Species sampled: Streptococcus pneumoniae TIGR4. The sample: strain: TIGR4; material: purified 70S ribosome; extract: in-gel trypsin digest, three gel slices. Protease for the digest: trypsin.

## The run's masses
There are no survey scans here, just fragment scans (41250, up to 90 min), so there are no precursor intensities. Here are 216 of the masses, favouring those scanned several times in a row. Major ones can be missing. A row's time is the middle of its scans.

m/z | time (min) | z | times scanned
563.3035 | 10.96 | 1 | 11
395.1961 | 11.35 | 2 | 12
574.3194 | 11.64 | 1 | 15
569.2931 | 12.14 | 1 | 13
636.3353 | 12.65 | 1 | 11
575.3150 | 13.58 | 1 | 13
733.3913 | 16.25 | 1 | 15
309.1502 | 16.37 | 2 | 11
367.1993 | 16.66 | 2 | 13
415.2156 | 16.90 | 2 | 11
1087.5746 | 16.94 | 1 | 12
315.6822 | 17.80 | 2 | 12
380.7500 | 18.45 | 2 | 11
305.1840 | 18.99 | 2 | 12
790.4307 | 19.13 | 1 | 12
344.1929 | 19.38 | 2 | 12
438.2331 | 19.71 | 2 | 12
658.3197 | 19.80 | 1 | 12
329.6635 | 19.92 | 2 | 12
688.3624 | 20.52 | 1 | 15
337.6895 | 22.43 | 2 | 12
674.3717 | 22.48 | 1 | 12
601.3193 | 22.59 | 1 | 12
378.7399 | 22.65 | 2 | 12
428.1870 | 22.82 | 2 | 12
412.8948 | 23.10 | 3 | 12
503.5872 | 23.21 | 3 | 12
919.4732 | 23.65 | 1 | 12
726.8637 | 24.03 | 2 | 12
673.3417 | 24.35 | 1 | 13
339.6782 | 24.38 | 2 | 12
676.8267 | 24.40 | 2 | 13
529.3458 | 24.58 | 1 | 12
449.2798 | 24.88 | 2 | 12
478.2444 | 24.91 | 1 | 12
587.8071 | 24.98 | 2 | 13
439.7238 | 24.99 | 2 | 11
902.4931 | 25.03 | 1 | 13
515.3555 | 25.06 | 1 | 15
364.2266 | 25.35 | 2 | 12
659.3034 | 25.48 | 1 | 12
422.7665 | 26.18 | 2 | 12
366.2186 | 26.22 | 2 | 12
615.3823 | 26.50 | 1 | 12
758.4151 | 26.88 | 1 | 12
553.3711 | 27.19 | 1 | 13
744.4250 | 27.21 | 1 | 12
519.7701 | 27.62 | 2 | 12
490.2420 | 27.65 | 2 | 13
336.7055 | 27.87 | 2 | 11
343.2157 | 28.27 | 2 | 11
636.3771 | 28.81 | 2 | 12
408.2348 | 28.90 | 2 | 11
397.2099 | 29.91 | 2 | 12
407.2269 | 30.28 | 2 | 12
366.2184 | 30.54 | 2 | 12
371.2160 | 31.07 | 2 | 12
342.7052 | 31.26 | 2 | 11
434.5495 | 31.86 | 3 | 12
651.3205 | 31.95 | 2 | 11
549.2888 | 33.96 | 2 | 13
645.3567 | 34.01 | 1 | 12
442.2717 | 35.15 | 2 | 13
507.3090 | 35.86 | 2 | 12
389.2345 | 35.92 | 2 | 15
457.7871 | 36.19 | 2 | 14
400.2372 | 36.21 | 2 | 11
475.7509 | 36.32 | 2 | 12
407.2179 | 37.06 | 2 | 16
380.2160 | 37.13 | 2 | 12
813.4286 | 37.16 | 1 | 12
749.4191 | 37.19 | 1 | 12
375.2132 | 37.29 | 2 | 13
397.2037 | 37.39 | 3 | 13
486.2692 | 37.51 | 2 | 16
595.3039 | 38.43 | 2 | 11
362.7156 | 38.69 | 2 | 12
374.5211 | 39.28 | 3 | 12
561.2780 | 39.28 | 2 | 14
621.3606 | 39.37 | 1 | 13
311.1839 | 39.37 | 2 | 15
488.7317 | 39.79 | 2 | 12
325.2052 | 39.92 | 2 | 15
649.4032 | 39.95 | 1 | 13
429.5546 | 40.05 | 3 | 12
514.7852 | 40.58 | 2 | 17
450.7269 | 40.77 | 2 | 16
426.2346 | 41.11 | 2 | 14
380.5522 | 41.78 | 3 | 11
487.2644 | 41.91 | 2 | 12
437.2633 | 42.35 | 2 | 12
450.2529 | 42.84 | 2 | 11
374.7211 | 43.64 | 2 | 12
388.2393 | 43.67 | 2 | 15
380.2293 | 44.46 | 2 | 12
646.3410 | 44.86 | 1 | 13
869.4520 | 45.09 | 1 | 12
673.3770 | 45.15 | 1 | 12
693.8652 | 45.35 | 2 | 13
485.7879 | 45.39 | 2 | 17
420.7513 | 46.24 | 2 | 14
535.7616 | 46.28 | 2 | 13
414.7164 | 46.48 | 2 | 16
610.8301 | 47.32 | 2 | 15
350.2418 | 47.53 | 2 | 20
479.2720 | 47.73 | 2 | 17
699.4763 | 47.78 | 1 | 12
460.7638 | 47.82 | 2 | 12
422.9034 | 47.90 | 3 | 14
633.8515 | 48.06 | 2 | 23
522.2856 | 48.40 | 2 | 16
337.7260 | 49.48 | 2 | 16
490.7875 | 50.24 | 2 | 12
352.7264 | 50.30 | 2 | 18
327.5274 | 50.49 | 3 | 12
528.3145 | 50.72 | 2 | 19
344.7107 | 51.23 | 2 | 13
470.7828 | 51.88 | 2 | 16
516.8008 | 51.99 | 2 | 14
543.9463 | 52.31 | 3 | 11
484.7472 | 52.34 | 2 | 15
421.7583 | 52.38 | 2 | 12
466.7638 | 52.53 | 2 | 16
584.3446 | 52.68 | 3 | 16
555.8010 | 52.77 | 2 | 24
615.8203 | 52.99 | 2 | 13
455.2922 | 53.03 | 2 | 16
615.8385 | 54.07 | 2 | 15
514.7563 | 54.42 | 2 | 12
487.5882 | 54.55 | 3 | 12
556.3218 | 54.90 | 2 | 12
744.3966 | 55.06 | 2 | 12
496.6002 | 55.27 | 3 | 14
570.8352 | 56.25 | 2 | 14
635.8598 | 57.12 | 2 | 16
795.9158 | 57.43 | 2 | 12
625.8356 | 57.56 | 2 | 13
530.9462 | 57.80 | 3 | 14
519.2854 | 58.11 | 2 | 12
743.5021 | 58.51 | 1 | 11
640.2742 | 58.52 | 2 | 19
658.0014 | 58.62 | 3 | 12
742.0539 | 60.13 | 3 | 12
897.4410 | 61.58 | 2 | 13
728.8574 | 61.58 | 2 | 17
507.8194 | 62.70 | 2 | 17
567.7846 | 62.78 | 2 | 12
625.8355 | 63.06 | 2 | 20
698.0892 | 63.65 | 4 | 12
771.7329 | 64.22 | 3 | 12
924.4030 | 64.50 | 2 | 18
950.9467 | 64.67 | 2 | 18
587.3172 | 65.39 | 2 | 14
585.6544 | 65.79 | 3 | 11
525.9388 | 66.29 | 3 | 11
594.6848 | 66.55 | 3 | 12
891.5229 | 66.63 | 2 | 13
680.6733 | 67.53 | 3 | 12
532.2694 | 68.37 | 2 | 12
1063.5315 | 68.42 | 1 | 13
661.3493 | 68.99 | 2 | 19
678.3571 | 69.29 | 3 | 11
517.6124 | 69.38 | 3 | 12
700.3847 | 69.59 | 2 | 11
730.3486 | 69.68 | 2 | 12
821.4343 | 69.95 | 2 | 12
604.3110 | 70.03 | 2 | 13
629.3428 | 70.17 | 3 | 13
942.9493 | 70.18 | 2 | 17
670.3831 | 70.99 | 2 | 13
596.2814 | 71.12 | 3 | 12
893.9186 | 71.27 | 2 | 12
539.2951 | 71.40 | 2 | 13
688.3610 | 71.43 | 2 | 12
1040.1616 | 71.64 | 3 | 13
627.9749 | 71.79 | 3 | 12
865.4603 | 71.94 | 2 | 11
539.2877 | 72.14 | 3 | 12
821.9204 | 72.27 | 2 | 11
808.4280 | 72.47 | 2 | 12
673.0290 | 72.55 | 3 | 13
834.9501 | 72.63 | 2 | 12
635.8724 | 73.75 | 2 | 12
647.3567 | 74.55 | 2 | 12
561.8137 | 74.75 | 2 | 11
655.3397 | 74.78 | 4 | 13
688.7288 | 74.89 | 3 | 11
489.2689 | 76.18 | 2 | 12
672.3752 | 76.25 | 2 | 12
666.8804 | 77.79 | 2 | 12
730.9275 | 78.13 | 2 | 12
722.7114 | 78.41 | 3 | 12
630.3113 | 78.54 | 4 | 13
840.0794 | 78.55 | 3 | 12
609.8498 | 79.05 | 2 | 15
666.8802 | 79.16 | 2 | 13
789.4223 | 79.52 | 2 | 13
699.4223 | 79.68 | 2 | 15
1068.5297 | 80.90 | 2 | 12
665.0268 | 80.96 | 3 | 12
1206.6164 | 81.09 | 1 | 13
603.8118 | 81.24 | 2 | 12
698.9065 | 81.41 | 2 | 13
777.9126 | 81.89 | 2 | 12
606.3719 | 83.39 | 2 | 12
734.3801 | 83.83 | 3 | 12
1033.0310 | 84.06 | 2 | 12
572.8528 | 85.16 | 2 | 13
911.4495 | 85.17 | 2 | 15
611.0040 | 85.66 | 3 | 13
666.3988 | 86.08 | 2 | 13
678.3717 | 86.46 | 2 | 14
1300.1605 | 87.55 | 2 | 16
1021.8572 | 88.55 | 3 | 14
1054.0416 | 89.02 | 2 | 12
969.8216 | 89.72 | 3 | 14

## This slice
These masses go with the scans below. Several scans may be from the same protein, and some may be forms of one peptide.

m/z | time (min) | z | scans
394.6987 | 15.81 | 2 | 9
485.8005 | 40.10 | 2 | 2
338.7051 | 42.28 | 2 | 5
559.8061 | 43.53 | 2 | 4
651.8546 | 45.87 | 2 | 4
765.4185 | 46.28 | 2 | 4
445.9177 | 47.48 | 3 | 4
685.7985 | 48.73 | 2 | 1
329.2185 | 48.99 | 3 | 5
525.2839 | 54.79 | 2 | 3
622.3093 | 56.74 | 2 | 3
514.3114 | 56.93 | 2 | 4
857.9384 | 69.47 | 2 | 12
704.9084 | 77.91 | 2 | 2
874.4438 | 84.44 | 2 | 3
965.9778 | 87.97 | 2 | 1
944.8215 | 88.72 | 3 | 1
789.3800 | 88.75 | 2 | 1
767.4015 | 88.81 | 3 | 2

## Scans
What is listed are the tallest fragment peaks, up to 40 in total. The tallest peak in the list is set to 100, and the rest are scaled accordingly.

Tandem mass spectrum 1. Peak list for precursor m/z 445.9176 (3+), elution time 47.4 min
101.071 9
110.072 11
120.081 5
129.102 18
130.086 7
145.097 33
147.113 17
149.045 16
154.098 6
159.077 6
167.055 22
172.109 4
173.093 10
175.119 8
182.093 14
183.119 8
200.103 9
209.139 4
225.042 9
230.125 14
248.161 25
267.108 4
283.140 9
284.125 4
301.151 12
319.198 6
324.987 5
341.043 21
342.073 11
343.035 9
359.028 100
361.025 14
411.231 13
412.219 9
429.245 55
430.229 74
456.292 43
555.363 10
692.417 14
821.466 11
Interpreted peaks: 456.292 is y4, 145.097 is a2, 692.417 is y6, 411.231 is y7++, 301.151 is int(ATGA), 821.466 is y7, 110.072 is imm(H), 555.363 is y5, 173.093 is b2, 175.119 is y1
Ranked matches:
* TATGAIEHVPIAR [0.99]
From: RNA methyltransferase, TrmH family, group 3 (SP_1457, A0A0H2UQY3)

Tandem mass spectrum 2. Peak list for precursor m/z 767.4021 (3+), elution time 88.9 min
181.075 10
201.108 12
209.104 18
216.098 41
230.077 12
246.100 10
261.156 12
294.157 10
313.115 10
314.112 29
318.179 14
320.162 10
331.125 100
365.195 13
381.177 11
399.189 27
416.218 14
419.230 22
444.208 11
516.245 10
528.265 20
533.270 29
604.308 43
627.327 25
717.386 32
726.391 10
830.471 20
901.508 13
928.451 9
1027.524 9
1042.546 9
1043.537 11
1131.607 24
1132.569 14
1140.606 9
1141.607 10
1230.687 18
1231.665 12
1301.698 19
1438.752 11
Interpreted peaks: 331.125 is b3, 604.308 is y6, 216.098 is b2, 717.386 is y7, 533.270 is y5, 1131.607 is y11, 419.230 is y4, 830.471 is y8, 1301.698 is y13, 209.104 is int(HA), 1230.687 is y12, 318.179 is y3, 365.195 is int(GVHA), 901.508 is y9, 201.108 is y4-H2O++, 261.156 is y2, 230.077 is int(ND), 1438.752 is y14, 444.208 is b4, 294.157 is int(GVH), 320.162 is int(VYG), 516.245 is y5-NH3, 313.115 is b3-H2O
Ranked matches:
* TNDIVYGVHAVTEALLANTGNK [0.99]
From: RNA methyltransferase, TrmH family, group 3 (SP_1457, A0A0H2UQY3)

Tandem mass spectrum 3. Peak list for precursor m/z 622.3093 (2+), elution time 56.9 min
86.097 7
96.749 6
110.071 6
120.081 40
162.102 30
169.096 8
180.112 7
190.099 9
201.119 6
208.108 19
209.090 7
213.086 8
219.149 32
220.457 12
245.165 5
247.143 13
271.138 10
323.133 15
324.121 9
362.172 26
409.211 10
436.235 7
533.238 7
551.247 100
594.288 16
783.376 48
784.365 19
Interpreted peaks: 783.376 is y7, 120.081 is imm(F), 219.149 is a2, 362.172 is b3, 247.143 is b2
Ranked matches:
* FVDVPGYGYAR [0.90]
From: Probable GTP-binding protein EngB (engB, P64072)

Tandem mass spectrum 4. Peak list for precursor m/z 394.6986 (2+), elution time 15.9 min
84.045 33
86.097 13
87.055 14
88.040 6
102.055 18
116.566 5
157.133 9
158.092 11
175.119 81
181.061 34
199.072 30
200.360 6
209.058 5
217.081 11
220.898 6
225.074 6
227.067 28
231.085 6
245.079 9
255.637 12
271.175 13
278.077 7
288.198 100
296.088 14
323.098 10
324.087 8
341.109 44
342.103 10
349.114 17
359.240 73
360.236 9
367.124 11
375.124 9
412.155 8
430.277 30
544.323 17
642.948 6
Interpreted peaks: 288.198 is y2, 175.119 is y1, 359.240 is y3, 341.109 is b3-H2O, 84.045 is imm(E-H2O), 430.277 is y4, 227.067 is b2-H2O, 102.055 is a1, 544.323 is y5, 87.055 is imm(N), 271.175 is y2-NH3, 86.097 is imm(L/I), 158.092 is y1-NH3, 217.081 is a2, 245.079 is b2, 412.155 is b4-H2O, 88.040 is imm(D)
Ranked matches:
* EDNAAIR [0.99]
From: Large ribosomal subunit protein uL30 (rpmD, Q97SU4)

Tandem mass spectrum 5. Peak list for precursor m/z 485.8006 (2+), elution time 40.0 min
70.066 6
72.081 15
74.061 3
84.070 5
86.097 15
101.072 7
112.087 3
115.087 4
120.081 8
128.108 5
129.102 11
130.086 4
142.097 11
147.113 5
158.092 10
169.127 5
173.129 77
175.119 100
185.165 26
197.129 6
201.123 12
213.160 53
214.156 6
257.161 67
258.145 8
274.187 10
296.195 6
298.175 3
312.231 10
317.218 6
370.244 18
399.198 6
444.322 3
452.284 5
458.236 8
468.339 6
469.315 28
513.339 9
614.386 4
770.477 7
Interpreted peaks: 173.129 is a2, 72.081 is imm(V), 201.123 is b2, 129.102 is y1-H2O, 513.339 is y5, 258.145 is b3, 770.477 is y8, 70.066 is imm(P), 317.218 is y3, 296.195 is int(PVV), 147.113 is y1, 614.386 is y6, 130.086 is y1-NH3, 74.061 is a1, 298.175 is int(VTP)
Ranked matches:
* TVGVTPVVAK [0.99]
From: RNA methyltransferase, TrmH family, group 3 (SP_1457, A0A0H2UQY3)

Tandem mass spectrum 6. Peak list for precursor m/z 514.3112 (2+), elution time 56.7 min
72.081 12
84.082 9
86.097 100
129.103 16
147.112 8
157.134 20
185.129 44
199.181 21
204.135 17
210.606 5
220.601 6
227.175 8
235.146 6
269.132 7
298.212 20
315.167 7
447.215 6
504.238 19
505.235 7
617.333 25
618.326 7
Interpreted peaks: 86.097 is imm(L/I), 185.129 is b2, 617.333 is y6, 199.181 is int(LI-CO), 298.212 is b3, 157.134 is a2, 504.238 is y5, 204.135 is y2, 129.103 is y1-H2O, 84.082 is imm(K-NH3), 147.112 is y1, 227.175 is int(LI), 315.167 is y3-H2O, 447.215 is y4
Ranked matches:
* IALIIGNEGK [0.99]
From: RNA methyltransferase, TrmH family, group 3 (SP_1457, A0A0H2UQY3)

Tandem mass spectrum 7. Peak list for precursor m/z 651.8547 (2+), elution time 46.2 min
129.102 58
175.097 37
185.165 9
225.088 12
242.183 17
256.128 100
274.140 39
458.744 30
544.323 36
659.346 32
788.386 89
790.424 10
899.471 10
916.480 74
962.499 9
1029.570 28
Interpreted peaks: 256.128 is b3-H2O, 788.386 is y7, 916.480 is y8, 274.140 is b3, 544.323 is y5, 659.346 is y6, 458.744 is y8++, 1029.570 is y9, 899.471 is y8-NH3
Ranked matches:
* SSVIKEDNAAIR [0.90]
From: Large ribosomal subunit protein uL30 (rpmD, Q97SU4)

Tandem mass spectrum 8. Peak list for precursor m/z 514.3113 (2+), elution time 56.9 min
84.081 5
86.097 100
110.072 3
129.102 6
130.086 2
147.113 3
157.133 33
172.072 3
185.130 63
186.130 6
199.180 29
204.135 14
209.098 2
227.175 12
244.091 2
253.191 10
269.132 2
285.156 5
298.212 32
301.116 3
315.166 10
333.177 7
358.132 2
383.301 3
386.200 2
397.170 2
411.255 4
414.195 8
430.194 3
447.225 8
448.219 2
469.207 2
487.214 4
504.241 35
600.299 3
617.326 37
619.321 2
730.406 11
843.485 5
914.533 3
Same precursor as scan 6 and at about the same time. The peaks in common include scan 6's b2, b3, y1, y2, y4, y5 and y6.
Interpreted peaks: 86.097 is imm(L/I), 185.130 is b2, 617.326 is y6, 504.241 is y5, 157.133 is a2, 298.212 is b3, 199.180 is int(LI-CO), 204.135 is y2, 227.175 is int(LI), 730.406 is y7, 315.166 is y3-H2O, 447.225 is y4, 333.177 is y3, 129.102 is y1-H2O, 285.156 is int(IGN), 84.081 is imm(K-NH3), 843.485 is y8, 487.214 is y5-NH3, 301.116 is int(GNE), 600.299 is y6-NH3, 430.194 is y4-NH3, 147.113 is y1, 914.533 is y9, 172.072 is int(GN), 244.091 is int(NE), 130.086 is y1-NH3
Ranked matches:
* IALIIGNEGK [0.99]
From: RNA methyltransferase, TrmH family, group 3 (SP_1457, A0A0H2UQY3)

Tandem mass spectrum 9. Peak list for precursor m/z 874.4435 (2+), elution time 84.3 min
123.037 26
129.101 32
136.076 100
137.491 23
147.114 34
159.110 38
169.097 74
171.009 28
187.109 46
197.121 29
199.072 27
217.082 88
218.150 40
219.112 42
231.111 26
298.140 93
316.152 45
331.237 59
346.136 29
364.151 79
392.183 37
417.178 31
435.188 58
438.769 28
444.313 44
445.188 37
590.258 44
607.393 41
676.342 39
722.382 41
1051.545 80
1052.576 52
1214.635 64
Interpreted peaks: 136.076 is imm(Y), 298.140 is b3-H2O, 217.082 is int(SE), 364.151 is int(SEF), 169.097 is b2-H2O, 1214.635 is y10, 331.237 is y3, 435.188 is int(SEFA), 187.109 is b2, 316.152 is b3, 444.313 is y4, 219.112 is int(FA), 607.393 is y5, 218.150 is y2, 159.110 is a2, 392.183 is int(LDY), 147.114 is y1, 199.072 is int(SE-H2O)
Ranked matches:
* VSEFAYSELDYILAK [0.99]
From: RNA methyltransferase, TrmH family, group 3 (SP_1457, A0A0H2UQY3)

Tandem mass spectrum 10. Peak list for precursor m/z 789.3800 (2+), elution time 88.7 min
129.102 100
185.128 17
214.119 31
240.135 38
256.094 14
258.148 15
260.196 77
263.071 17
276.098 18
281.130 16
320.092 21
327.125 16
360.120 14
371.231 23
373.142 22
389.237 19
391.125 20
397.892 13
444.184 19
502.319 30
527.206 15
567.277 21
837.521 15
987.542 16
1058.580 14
Interpreted peaks: 260.196 is y2, 502.319 is y4, 391.125 is b4, 389.237 is y3, 444.184 is int(AWDA), 276.098 is b3, 327.125 is b4-CH4SO, 987.542 is y8, 527.206 is b6-CH4SO, 1058.580 is y9
Ranked matches:
* AGM[Oxidation]DEAWDAILEKL [0.99]
From: Probable GTP-binding protein EngB (engB, P64072)

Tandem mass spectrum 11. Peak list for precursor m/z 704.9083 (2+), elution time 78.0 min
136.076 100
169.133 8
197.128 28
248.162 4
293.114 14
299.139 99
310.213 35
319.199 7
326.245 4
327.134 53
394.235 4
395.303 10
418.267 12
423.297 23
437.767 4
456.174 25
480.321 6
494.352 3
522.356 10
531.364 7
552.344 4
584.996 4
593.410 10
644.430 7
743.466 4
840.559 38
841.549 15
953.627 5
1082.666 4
Interpreted peaks: 136.076 is imm(Y), 299.139 is a2, 327.134 is b2, 840.559 is y8, 310.213 is int(IPV), 197.128 is int(PV), 456.174 is b3, 423.297 is int(IPVI), 293.114 is int(YE), 418.267 is y4, 169.133 is int(PV-CO), 644.430 is y6, 319.199 is y3, 953.627 is y9, 1082.666 is y10, 326.245 is int(VII), 248.162 is y2
Ranked matches:
* YYEIPVIIVATK [0.99]
From: Probable GTP-binding protein EngB (engB, P64072)

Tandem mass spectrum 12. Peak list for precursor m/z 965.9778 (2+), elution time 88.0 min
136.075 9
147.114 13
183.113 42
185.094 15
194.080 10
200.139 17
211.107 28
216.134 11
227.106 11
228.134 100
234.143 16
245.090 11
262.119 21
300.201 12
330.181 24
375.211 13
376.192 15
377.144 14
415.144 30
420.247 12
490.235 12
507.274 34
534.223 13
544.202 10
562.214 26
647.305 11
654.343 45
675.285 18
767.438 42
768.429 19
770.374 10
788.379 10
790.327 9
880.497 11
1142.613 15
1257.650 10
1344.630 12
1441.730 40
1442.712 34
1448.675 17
Interpreted peaks: 228.134 is b2, 654.343 is y6, 767.438 is y7, 1441.730 is y13, 507.274 is y5, 211.107 is b2-NH3, 562.214 is int(PSDDF), 262.119 is int(NF), 200.139 is a2, 234.143 is y2, 185.094 is int(PS), 1142.613 is y10, 147.114 is y1, 490.235 is b4, 420.247 is y4, 216.134 is y2-H2O, 880.497 is y8, 1257.650 is y11, 770.374 is y14-NH3++
Ranked matches:
* LNFDPSDDFILFSSVSK [0.99]
From: Probable GTP-binding protein EngB (engB, P64072)

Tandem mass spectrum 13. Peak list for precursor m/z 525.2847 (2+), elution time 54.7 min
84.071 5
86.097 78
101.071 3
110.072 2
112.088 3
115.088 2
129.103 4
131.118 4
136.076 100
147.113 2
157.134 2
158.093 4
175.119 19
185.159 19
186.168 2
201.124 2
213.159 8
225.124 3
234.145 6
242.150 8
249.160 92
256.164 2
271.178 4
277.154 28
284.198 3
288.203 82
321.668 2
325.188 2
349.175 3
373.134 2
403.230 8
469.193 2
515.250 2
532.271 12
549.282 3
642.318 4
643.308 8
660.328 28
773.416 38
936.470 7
Interpreted peaks: 136.076 is imm(Y), 249.160 is a2, 288.203 is y2, 86.097 is imm(L/I), 773.416 is y6, 277.154 is b2, 660.328 is y5, 175.119 is y1, 532.271 is y4, 643.308 is y5-NH3, 403.230 is y3, 242.150 is int(LQ), 936.470 is y7, 271.178 is y2-NH3, 158.093 is y1-NH3, 642.318 is y5-H2O, 112.088 is imm(R-NH3), 101.071 is imm(Q), 321.668 is y5-H2O++, 515.250 is y4-NH3, 373.134 is int(QED)
Ranked matches:
* LYLQEDLR [0.99]
From: RNA methyltransferase, TrmH family, group 3 (SP_1457, A0A0H2UQY3)

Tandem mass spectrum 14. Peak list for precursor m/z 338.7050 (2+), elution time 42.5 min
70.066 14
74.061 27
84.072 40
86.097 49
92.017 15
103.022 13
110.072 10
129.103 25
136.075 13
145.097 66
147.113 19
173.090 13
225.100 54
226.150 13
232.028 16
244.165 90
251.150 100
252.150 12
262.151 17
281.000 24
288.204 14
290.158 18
Interpreted peaks: no ion series assigned
Ranked matches: no reliable match

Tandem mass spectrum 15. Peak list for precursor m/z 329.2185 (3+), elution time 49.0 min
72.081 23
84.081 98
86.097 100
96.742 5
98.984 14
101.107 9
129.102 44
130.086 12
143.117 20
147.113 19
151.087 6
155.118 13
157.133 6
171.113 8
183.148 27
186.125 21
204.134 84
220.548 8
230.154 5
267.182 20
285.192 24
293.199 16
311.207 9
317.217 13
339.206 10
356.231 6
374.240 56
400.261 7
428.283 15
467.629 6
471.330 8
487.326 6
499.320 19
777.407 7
Interpreted peaks: 86.097 is imm(L/I), 84.081 is imm(K-NH3), 204.134 is y2, 374.240 is y4, 129.102 is y1-H2O, 72.081 is imm(V), 186.125 is y2-H2O, 143.117 is int(VA-CO), 147.113 is y1, 499.320 is b5, 428.283 is b4, 317.217 is y3, 130.086 is y1-NH3, 101.107 is a1, 311.207 is b3-H2O, 171.113 is int(VA), 471.330 is a5, 487.326 is y5, 356.231 is y4-H2O, 230.154 is b2
Ranked matches:
* KTVVALGLGK [0.99]
From: Large ribosomal subunit protein uL30 (rpmD, Q97SU4)

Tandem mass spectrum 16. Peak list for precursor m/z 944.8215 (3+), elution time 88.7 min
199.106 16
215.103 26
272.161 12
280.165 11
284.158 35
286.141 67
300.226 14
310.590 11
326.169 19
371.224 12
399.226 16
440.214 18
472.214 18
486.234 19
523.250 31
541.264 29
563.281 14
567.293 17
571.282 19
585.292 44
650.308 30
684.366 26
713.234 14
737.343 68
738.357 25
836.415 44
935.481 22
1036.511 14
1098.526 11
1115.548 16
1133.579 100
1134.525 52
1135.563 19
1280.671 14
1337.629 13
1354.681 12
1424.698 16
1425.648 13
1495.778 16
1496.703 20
Interpreted peaks: 1133.579 is y11, 737.343 is y7, 286.141 is b3, 836.415 is y8, 585.292 is b5, 650.308 is y6, 541.264 is int(PIDNT), 215.103 is b2, 684.366 is b6, 935.481 is y9, 486.234 is int(DAIW), 326.169 is int(PID), 440.214 is int(PIDN), 567.293 is y11++, 1115.548 is y11-H2O, 1495.778 is b14, 399.226 is b4, 1424.698 is y14, 199.106 is int(PT), 1036.511 is y10, 1280.671 is y12, 563.281 is y5, 272.161 is int(IAS)
Ranked matches:
* VDAIWVPIDNTIASGFPTVVSSNQSSK [0.99]
From: ABC transporter substrate-binding protein (SP_1069, A0A0H2UPV6)

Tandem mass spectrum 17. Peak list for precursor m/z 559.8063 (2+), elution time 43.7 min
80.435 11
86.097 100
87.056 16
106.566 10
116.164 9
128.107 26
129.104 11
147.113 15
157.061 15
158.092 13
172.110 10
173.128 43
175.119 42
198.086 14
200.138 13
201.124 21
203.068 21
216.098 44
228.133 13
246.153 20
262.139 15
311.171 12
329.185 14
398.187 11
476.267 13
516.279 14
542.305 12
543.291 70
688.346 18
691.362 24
Interpreted peaks: 86.097 is imm(L/I), 173.128 is a2, 691.362 is y6, 201.124 is b2, 87.056 is imm(N), 262.139 is y2, 147.113 is y1, 329.185 is int(TNL), 476.267 is y4, 311.171 is int(TNL-H2O), 129.104 is y1-H2O
Ranked matches:
* VTNLSQTLDK [0.99]
From: RNA methyltransferase, TrmH family, group 3 (SP_1457, A0A0H2UQY3)

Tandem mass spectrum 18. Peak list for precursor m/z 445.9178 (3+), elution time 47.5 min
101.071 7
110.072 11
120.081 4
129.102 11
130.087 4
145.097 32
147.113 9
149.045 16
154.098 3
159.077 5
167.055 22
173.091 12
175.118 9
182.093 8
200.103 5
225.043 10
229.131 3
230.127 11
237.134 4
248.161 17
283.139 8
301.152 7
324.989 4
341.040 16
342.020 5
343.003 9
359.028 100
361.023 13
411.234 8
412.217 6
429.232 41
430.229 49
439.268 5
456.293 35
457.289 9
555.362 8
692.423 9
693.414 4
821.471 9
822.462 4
The same precursor as scan 1 and at about the same time. Shared peaks include that scan's b2, y1, y4, y5, y6, y7 and y7++.
Interpreted peaks: 456.293 is y4, 145.097 is a2, 173.091 is b2, 110.072 is imm(H), 821.471 is y7, 692.423 is y6, 175.118 is y1, 411.234 is y7++, 555.362 is y5, 301.152 is int(ATGA), 439.268 is y4-NH3, 229.131 is y2-NH3
Ranked matches:
* TATGAIEHVPIAR [0.99]
From: RNA methyltransferase, TrmH family, group 3 (SP_1457, A0A0H2UQY3)

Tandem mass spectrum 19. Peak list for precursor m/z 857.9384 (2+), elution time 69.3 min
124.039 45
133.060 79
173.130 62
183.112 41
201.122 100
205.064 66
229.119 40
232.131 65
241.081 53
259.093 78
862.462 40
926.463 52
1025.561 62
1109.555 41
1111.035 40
Interpreted peaks: 201.122 is int(VT), 133.060 is y1, 259.093 is int(EE), 205.064 is b2, 232.131 is y2, 173.130 is int(VT-CO), 1025.561 is b10, 241.081 is int(EE-H2O), 926.463 is b9, 1109.555 is y10-NH3, 183.112 is int(VT-H2O), 229.119 is int(VE)
Ranked matches:
* GM[Oxidation]ITAVSHLVTVEEVN [0.90]
From: Large ribosomal subunit protein uL30 (rpmD, Q97SU4)

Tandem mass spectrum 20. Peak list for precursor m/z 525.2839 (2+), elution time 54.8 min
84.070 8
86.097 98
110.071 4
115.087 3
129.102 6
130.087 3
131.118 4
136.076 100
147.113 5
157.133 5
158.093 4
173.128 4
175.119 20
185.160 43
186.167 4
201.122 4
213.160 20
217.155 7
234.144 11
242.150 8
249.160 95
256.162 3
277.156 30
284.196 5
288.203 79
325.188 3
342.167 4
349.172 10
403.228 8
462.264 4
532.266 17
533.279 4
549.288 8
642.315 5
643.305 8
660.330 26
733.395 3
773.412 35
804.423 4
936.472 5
Same precursor as scan 13 and at about the same time. Shared peaks include scan 13's b2, y1, y2, y3, y4, y5, y6 and y7.
Interpreted peaks: 136.076 is imm(Y), 86.097 is imm(L/I), 249.160 is a2, 288.203 is y2, 773.412 is y6, 277.156 is b2, 660.330 is y5, 175.119 is y1, 532.266 is y4, 403.228 is y3, 643.305 is y5-NH3, 242.150 is int(LQ), 936.472 is y7, 642.315 is y5-H2O, 158.093 is y1-NH3
Ranked matches:
* LYLQEDLR [0.99]
From: RNA methyltransferase, TrmH family, group 3 (SP_1457, A0A0H2UQY3)

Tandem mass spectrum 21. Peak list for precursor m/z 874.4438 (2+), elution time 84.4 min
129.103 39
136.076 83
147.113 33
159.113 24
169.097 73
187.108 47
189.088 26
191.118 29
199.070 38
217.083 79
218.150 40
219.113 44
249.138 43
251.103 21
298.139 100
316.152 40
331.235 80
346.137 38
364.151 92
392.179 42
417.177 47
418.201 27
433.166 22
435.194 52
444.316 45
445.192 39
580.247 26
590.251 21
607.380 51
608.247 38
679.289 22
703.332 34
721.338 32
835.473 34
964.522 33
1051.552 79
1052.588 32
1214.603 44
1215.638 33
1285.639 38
Same precursor as scan 9 and at about the same time. The peaks in common include that scan's b2, b3, y1, y2, y3, y4 and y5.
Interpreted peaks: 298.139 is b3-H2O, 364.151 is int(SEF), 136.076 is imm(Y), 331.235 is y3, 1051.552 is y9, 217.083 is int(SE), 169.097 is b2-H2O, 607.380 is y5, 187.108 is b2, 444.316 is y4, 219.113 is int(FA), 392.179 is int(LDY), 218.150 is y2, 316.152 is b3, 445.192 is int(SELD), 129.103 is y1-H2O, 346.137 is int(SEF-H2O), 199.070 is int(SE-H2O), 147.113 is y1, 964.522 is y8, 191.118 is int(FA-CO), 189.088 is int(SE-CO), 159.113 is a2, 251.103 is int(YS)
Ranked matches:
* VSEFAYSELDYILAK [0.99]
From: RNA methyltransferase, TrmH family, group 3 (SP_1457, A0A0H2UQY3)

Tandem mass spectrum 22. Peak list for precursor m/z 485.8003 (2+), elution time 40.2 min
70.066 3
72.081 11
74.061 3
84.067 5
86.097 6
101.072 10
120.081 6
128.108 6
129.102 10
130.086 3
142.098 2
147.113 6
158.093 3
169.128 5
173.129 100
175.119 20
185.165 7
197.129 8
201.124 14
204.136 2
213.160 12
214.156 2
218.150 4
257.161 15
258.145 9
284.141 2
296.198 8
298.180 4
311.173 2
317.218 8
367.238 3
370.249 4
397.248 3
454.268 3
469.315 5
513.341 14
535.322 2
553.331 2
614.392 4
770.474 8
The same precursor as scan 5 and at about the same time. Shared peaks include scan 5's b2, b3, y1, y3, y5, y6 and y8.
Interpreted peaks: 173.129 is a2, 201.124 is b2, 513.341 is y5, 72.081 is imm(V), 129.102 is y1-H2O, 258.145 is b3, 770.474 is y8, 296.198 is int(PVV), 197.129 is int(PV), 317.218 is y3, 147.113 is y1, 218.150 is y2, 614.392 is y6, 70.066 is imm(P), 74.061 is a1, 397.248 is int(VTPV), 130.086 is y1-NH3
Ranked matches:
* TVGVTPVVAK [0.99]
From: RNA methyltransferase, TrmH family, group 3 (SP_1457, A0A0H2UQY3)

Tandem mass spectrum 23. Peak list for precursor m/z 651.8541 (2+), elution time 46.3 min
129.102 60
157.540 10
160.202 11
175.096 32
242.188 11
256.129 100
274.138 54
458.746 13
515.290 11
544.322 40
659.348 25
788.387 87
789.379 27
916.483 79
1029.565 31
Same precursor as scan 7 and at about the same time. Recurring here: that scan's b3, y5, y6, y7, y8, y8++ and y9.
Interpreted peaks: 256.129 is b3-H2O, 788.387 is y7, 916.483 is y8, 274.138 is b3, 544.322 is y5, 1029.565 is y9, 659.348 is y6, 458.746 is y8++, 242.188 is int(IK), 515.290 is y9++
Ranked matches:
* SSVIKEDNAAIR [0.90]
From: Large ribosomal subunit protein uL30 (rpmD, Q97SU4)

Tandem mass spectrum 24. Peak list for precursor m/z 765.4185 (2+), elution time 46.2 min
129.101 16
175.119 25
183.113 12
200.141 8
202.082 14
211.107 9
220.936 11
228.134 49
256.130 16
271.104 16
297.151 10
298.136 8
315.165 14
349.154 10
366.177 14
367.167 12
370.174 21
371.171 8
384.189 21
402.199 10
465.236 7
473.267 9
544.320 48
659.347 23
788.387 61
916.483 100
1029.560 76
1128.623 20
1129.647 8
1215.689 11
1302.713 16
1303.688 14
Compared with scan 7, the neutral mass is about 227.13 Da heavier. Recurring here: scan 7's y5, y6, y7, y8 and y9.
Interpreted peaks: 916.483 is y8, 1029.560 is y9, 788.387 is y7, 228.134 is b2, 544.320 is y5, 175.119 is y1, 659.347 is y6, 384.189 is b4-H2O, 1128.623 is y10, 1302.713 is y12, 202.082 is int(NS), 315.165 is b3, 297.151 is b3-H2O, 402.199 is b4, 211.107 is b2-NH3, 298.136 is b3-NH3, 200.141 is a2
Ranked matches:
* LNSSVIKEDNAAIR [0.99]
From: Large ribosomal subunit protein uL30 (rpmD, Q97SU4)

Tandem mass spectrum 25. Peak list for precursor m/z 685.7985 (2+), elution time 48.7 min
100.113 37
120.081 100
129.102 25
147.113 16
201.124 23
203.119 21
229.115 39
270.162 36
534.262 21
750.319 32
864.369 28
Interpreted peaks: 120.081 is imm(F), 229.115 is b2, 750.319 is y7, 864.369 is y8, 129.102 is y1-H2O, 201.124 is a2, 534.262 is y5, 147.113 is y1
Ranked matches:
* IDFMNSEGDQSK [0.90]
From: ABC transporter substrate-binding protein (SP_1069, A0A0H2UPV6)

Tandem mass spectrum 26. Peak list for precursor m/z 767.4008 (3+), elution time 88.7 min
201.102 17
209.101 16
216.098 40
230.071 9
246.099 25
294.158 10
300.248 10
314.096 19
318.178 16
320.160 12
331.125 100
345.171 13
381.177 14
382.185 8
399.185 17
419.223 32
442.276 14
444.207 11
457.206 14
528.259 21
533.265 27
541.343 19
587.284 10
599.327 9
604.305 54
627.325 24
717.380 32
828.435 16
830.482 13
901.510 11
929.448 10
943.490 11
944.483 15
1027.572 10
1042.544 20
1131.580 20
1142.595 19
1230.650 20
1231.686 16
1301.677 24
The same precursor as scan 2 and at about the same time. Recurring here: scan 2's b4, y3, y4, y5, y6, y7, y8 and y9.
Interpreted peaks: 331.125 is b3, 604.305 is y6, 216.098 is b2, 717.380 is y7, 419.223 is y4, 533.265 is y5, 1230.650 is y12, 1131.580 is y11, 314.096 is b3-NH3, 318.178 is y3, 209.101 is int(HA), 830.482 is y8, 320.160 is int(VYG), 901.510 is y9, 444.207 is b4, 587.284 is y6-NH3, 294.158 is int(GVH)
Ranked matches:
* TNDIVYGVHAVTEALLANTGNK [0.99]
From: RNA methyltransferase, TrmH family, group 3 (SP_1457, A0A0H2UQY3)

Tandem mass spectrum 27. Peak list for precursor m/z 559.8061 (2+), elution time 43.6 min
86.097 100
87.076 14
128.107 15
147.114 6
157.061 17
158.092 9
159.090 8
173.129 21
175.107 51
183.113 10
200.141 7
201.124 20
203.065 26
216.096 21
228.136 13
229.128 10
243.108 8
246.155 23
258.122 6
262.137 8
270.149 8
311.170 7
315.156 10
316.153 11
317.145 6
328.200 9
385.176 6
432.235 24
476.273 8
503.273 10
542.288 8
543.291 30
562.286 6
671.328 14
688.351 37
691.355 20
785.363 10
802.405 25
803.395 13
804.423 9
The same precursor as scan 17 and at about the same time. Shared peaks include that scan's b2, y1, y2, y4 and y6.
Interpreted peaks: 86.097 is imm(L/I), 173.129 is a2, 201.124 is b2, 691.355 is y6, 183.113 is b2-H2O, 262.137 is y2, 476.273 is y4, 147.114 is y1, 317.145 is int(SQT)
Ranked matches:
* VTNLSQTLDK [0.99]
From: RNA methyltransferase, TrmH family, group 3 (SP_1457, A0A0H2UQY3)

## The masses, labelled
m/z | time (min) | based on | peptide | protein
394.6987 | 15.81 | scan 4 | EDNAAIR | rpmD
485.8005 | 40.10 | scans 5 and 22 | TVGVTPVVAK | RNA methyltransferase, TrmH family, group 3 (A0A0H2UQY3)
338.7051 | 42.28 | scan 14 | no label | -
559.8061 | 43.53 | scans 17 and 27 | VTNLSQTLDK | RNA methyltransferase, TrmH family, group 3 (A0A0H2UQY3)
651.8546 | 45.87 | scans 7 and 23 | SSVIKEDNAAIR | rpmD
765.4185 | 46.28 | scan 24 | LNSSVIKEDNAAIR | rpmD
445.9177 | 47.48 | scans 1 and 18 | TATGAIEHVPIAR | RNA methyltransferase, TrmH family, group 3 (A0A0H2UQY3)
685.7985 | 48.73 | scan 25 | IDFMNSEGDQSK | ABC transporter substrate-binding protein (A0A0H2UPV6)
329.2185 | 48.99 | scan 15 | KTVVALGLGK | rpmD
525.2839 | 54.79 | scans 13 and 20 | LYLQEDLR | RNA methyltransferase, TrmH family, group 3 (A0A0H2UQY3)
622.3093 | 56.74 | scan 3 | FVDVPGYGYAR | engB
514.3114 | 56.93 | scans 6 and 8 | IALIIGNEGK | RNA methyltransferase, TrmH family, group 3 (A0A0H2UQY3)
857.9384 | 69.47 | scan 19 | GM[Oxidation]ITAVSHLVTVEEVN | rpmD
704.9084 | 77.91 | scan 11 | YYEIPVIIVATK | engB
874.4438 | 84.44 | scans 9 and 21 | VSEFAYSELDYILAK | RNA methyltransferase, TrmH family, group 3 (A0A0H2UQY3)
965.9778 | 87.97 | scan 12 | LNFDPSDDFILFSSVSK | engB
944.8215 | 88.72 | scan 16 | VDAIWVPIDNTIASGFPTVVSSNQSSK | ABC transporter substrate-binding protein (A0A0H2UPV6)
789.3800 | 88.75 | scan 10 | AGM[Oxidation]DEAWDAILEKL | engB
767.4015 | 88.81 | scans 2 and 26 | TNDIVYGVHAVTEALLANTGNK | RNA methyltransferase, TrmH family, group 3 (A0A0H2UQY3)

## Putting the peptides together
- Scans 1, 2, 5, 6, 8, 9, 13, 17, 18, 20, 21, 22, 26 and 27: 7 peptides of RNA methyltransferase, TrmH family, group 3 (SP_1457, A0A0H2UQY3). These scans cover residues 3-32, 74-88, 131-163 and 190-199 of its 242 residues.
- Scans 3, 10, 11 and 12: 4 peptides of Probable GTP-binding protein EngB (engB, P64072). These scans cover residues 75-85, 134-145 and 165-195 of its 195 residues.
- Scans 4, 7, 15, 19, 23 and 24: 5 peptides of Large ribosomal subunit protein uL30 (rpmD, Q97SU4). These scans cover residues 21-60 of its 60 residues.
- Scans 16 and 25: 2 peptides of ABC transporter substrate-binding protein (SP_1069, A0A0H2UPV6). These scans cover residues 87-98 and 235-261 of its 344 residues.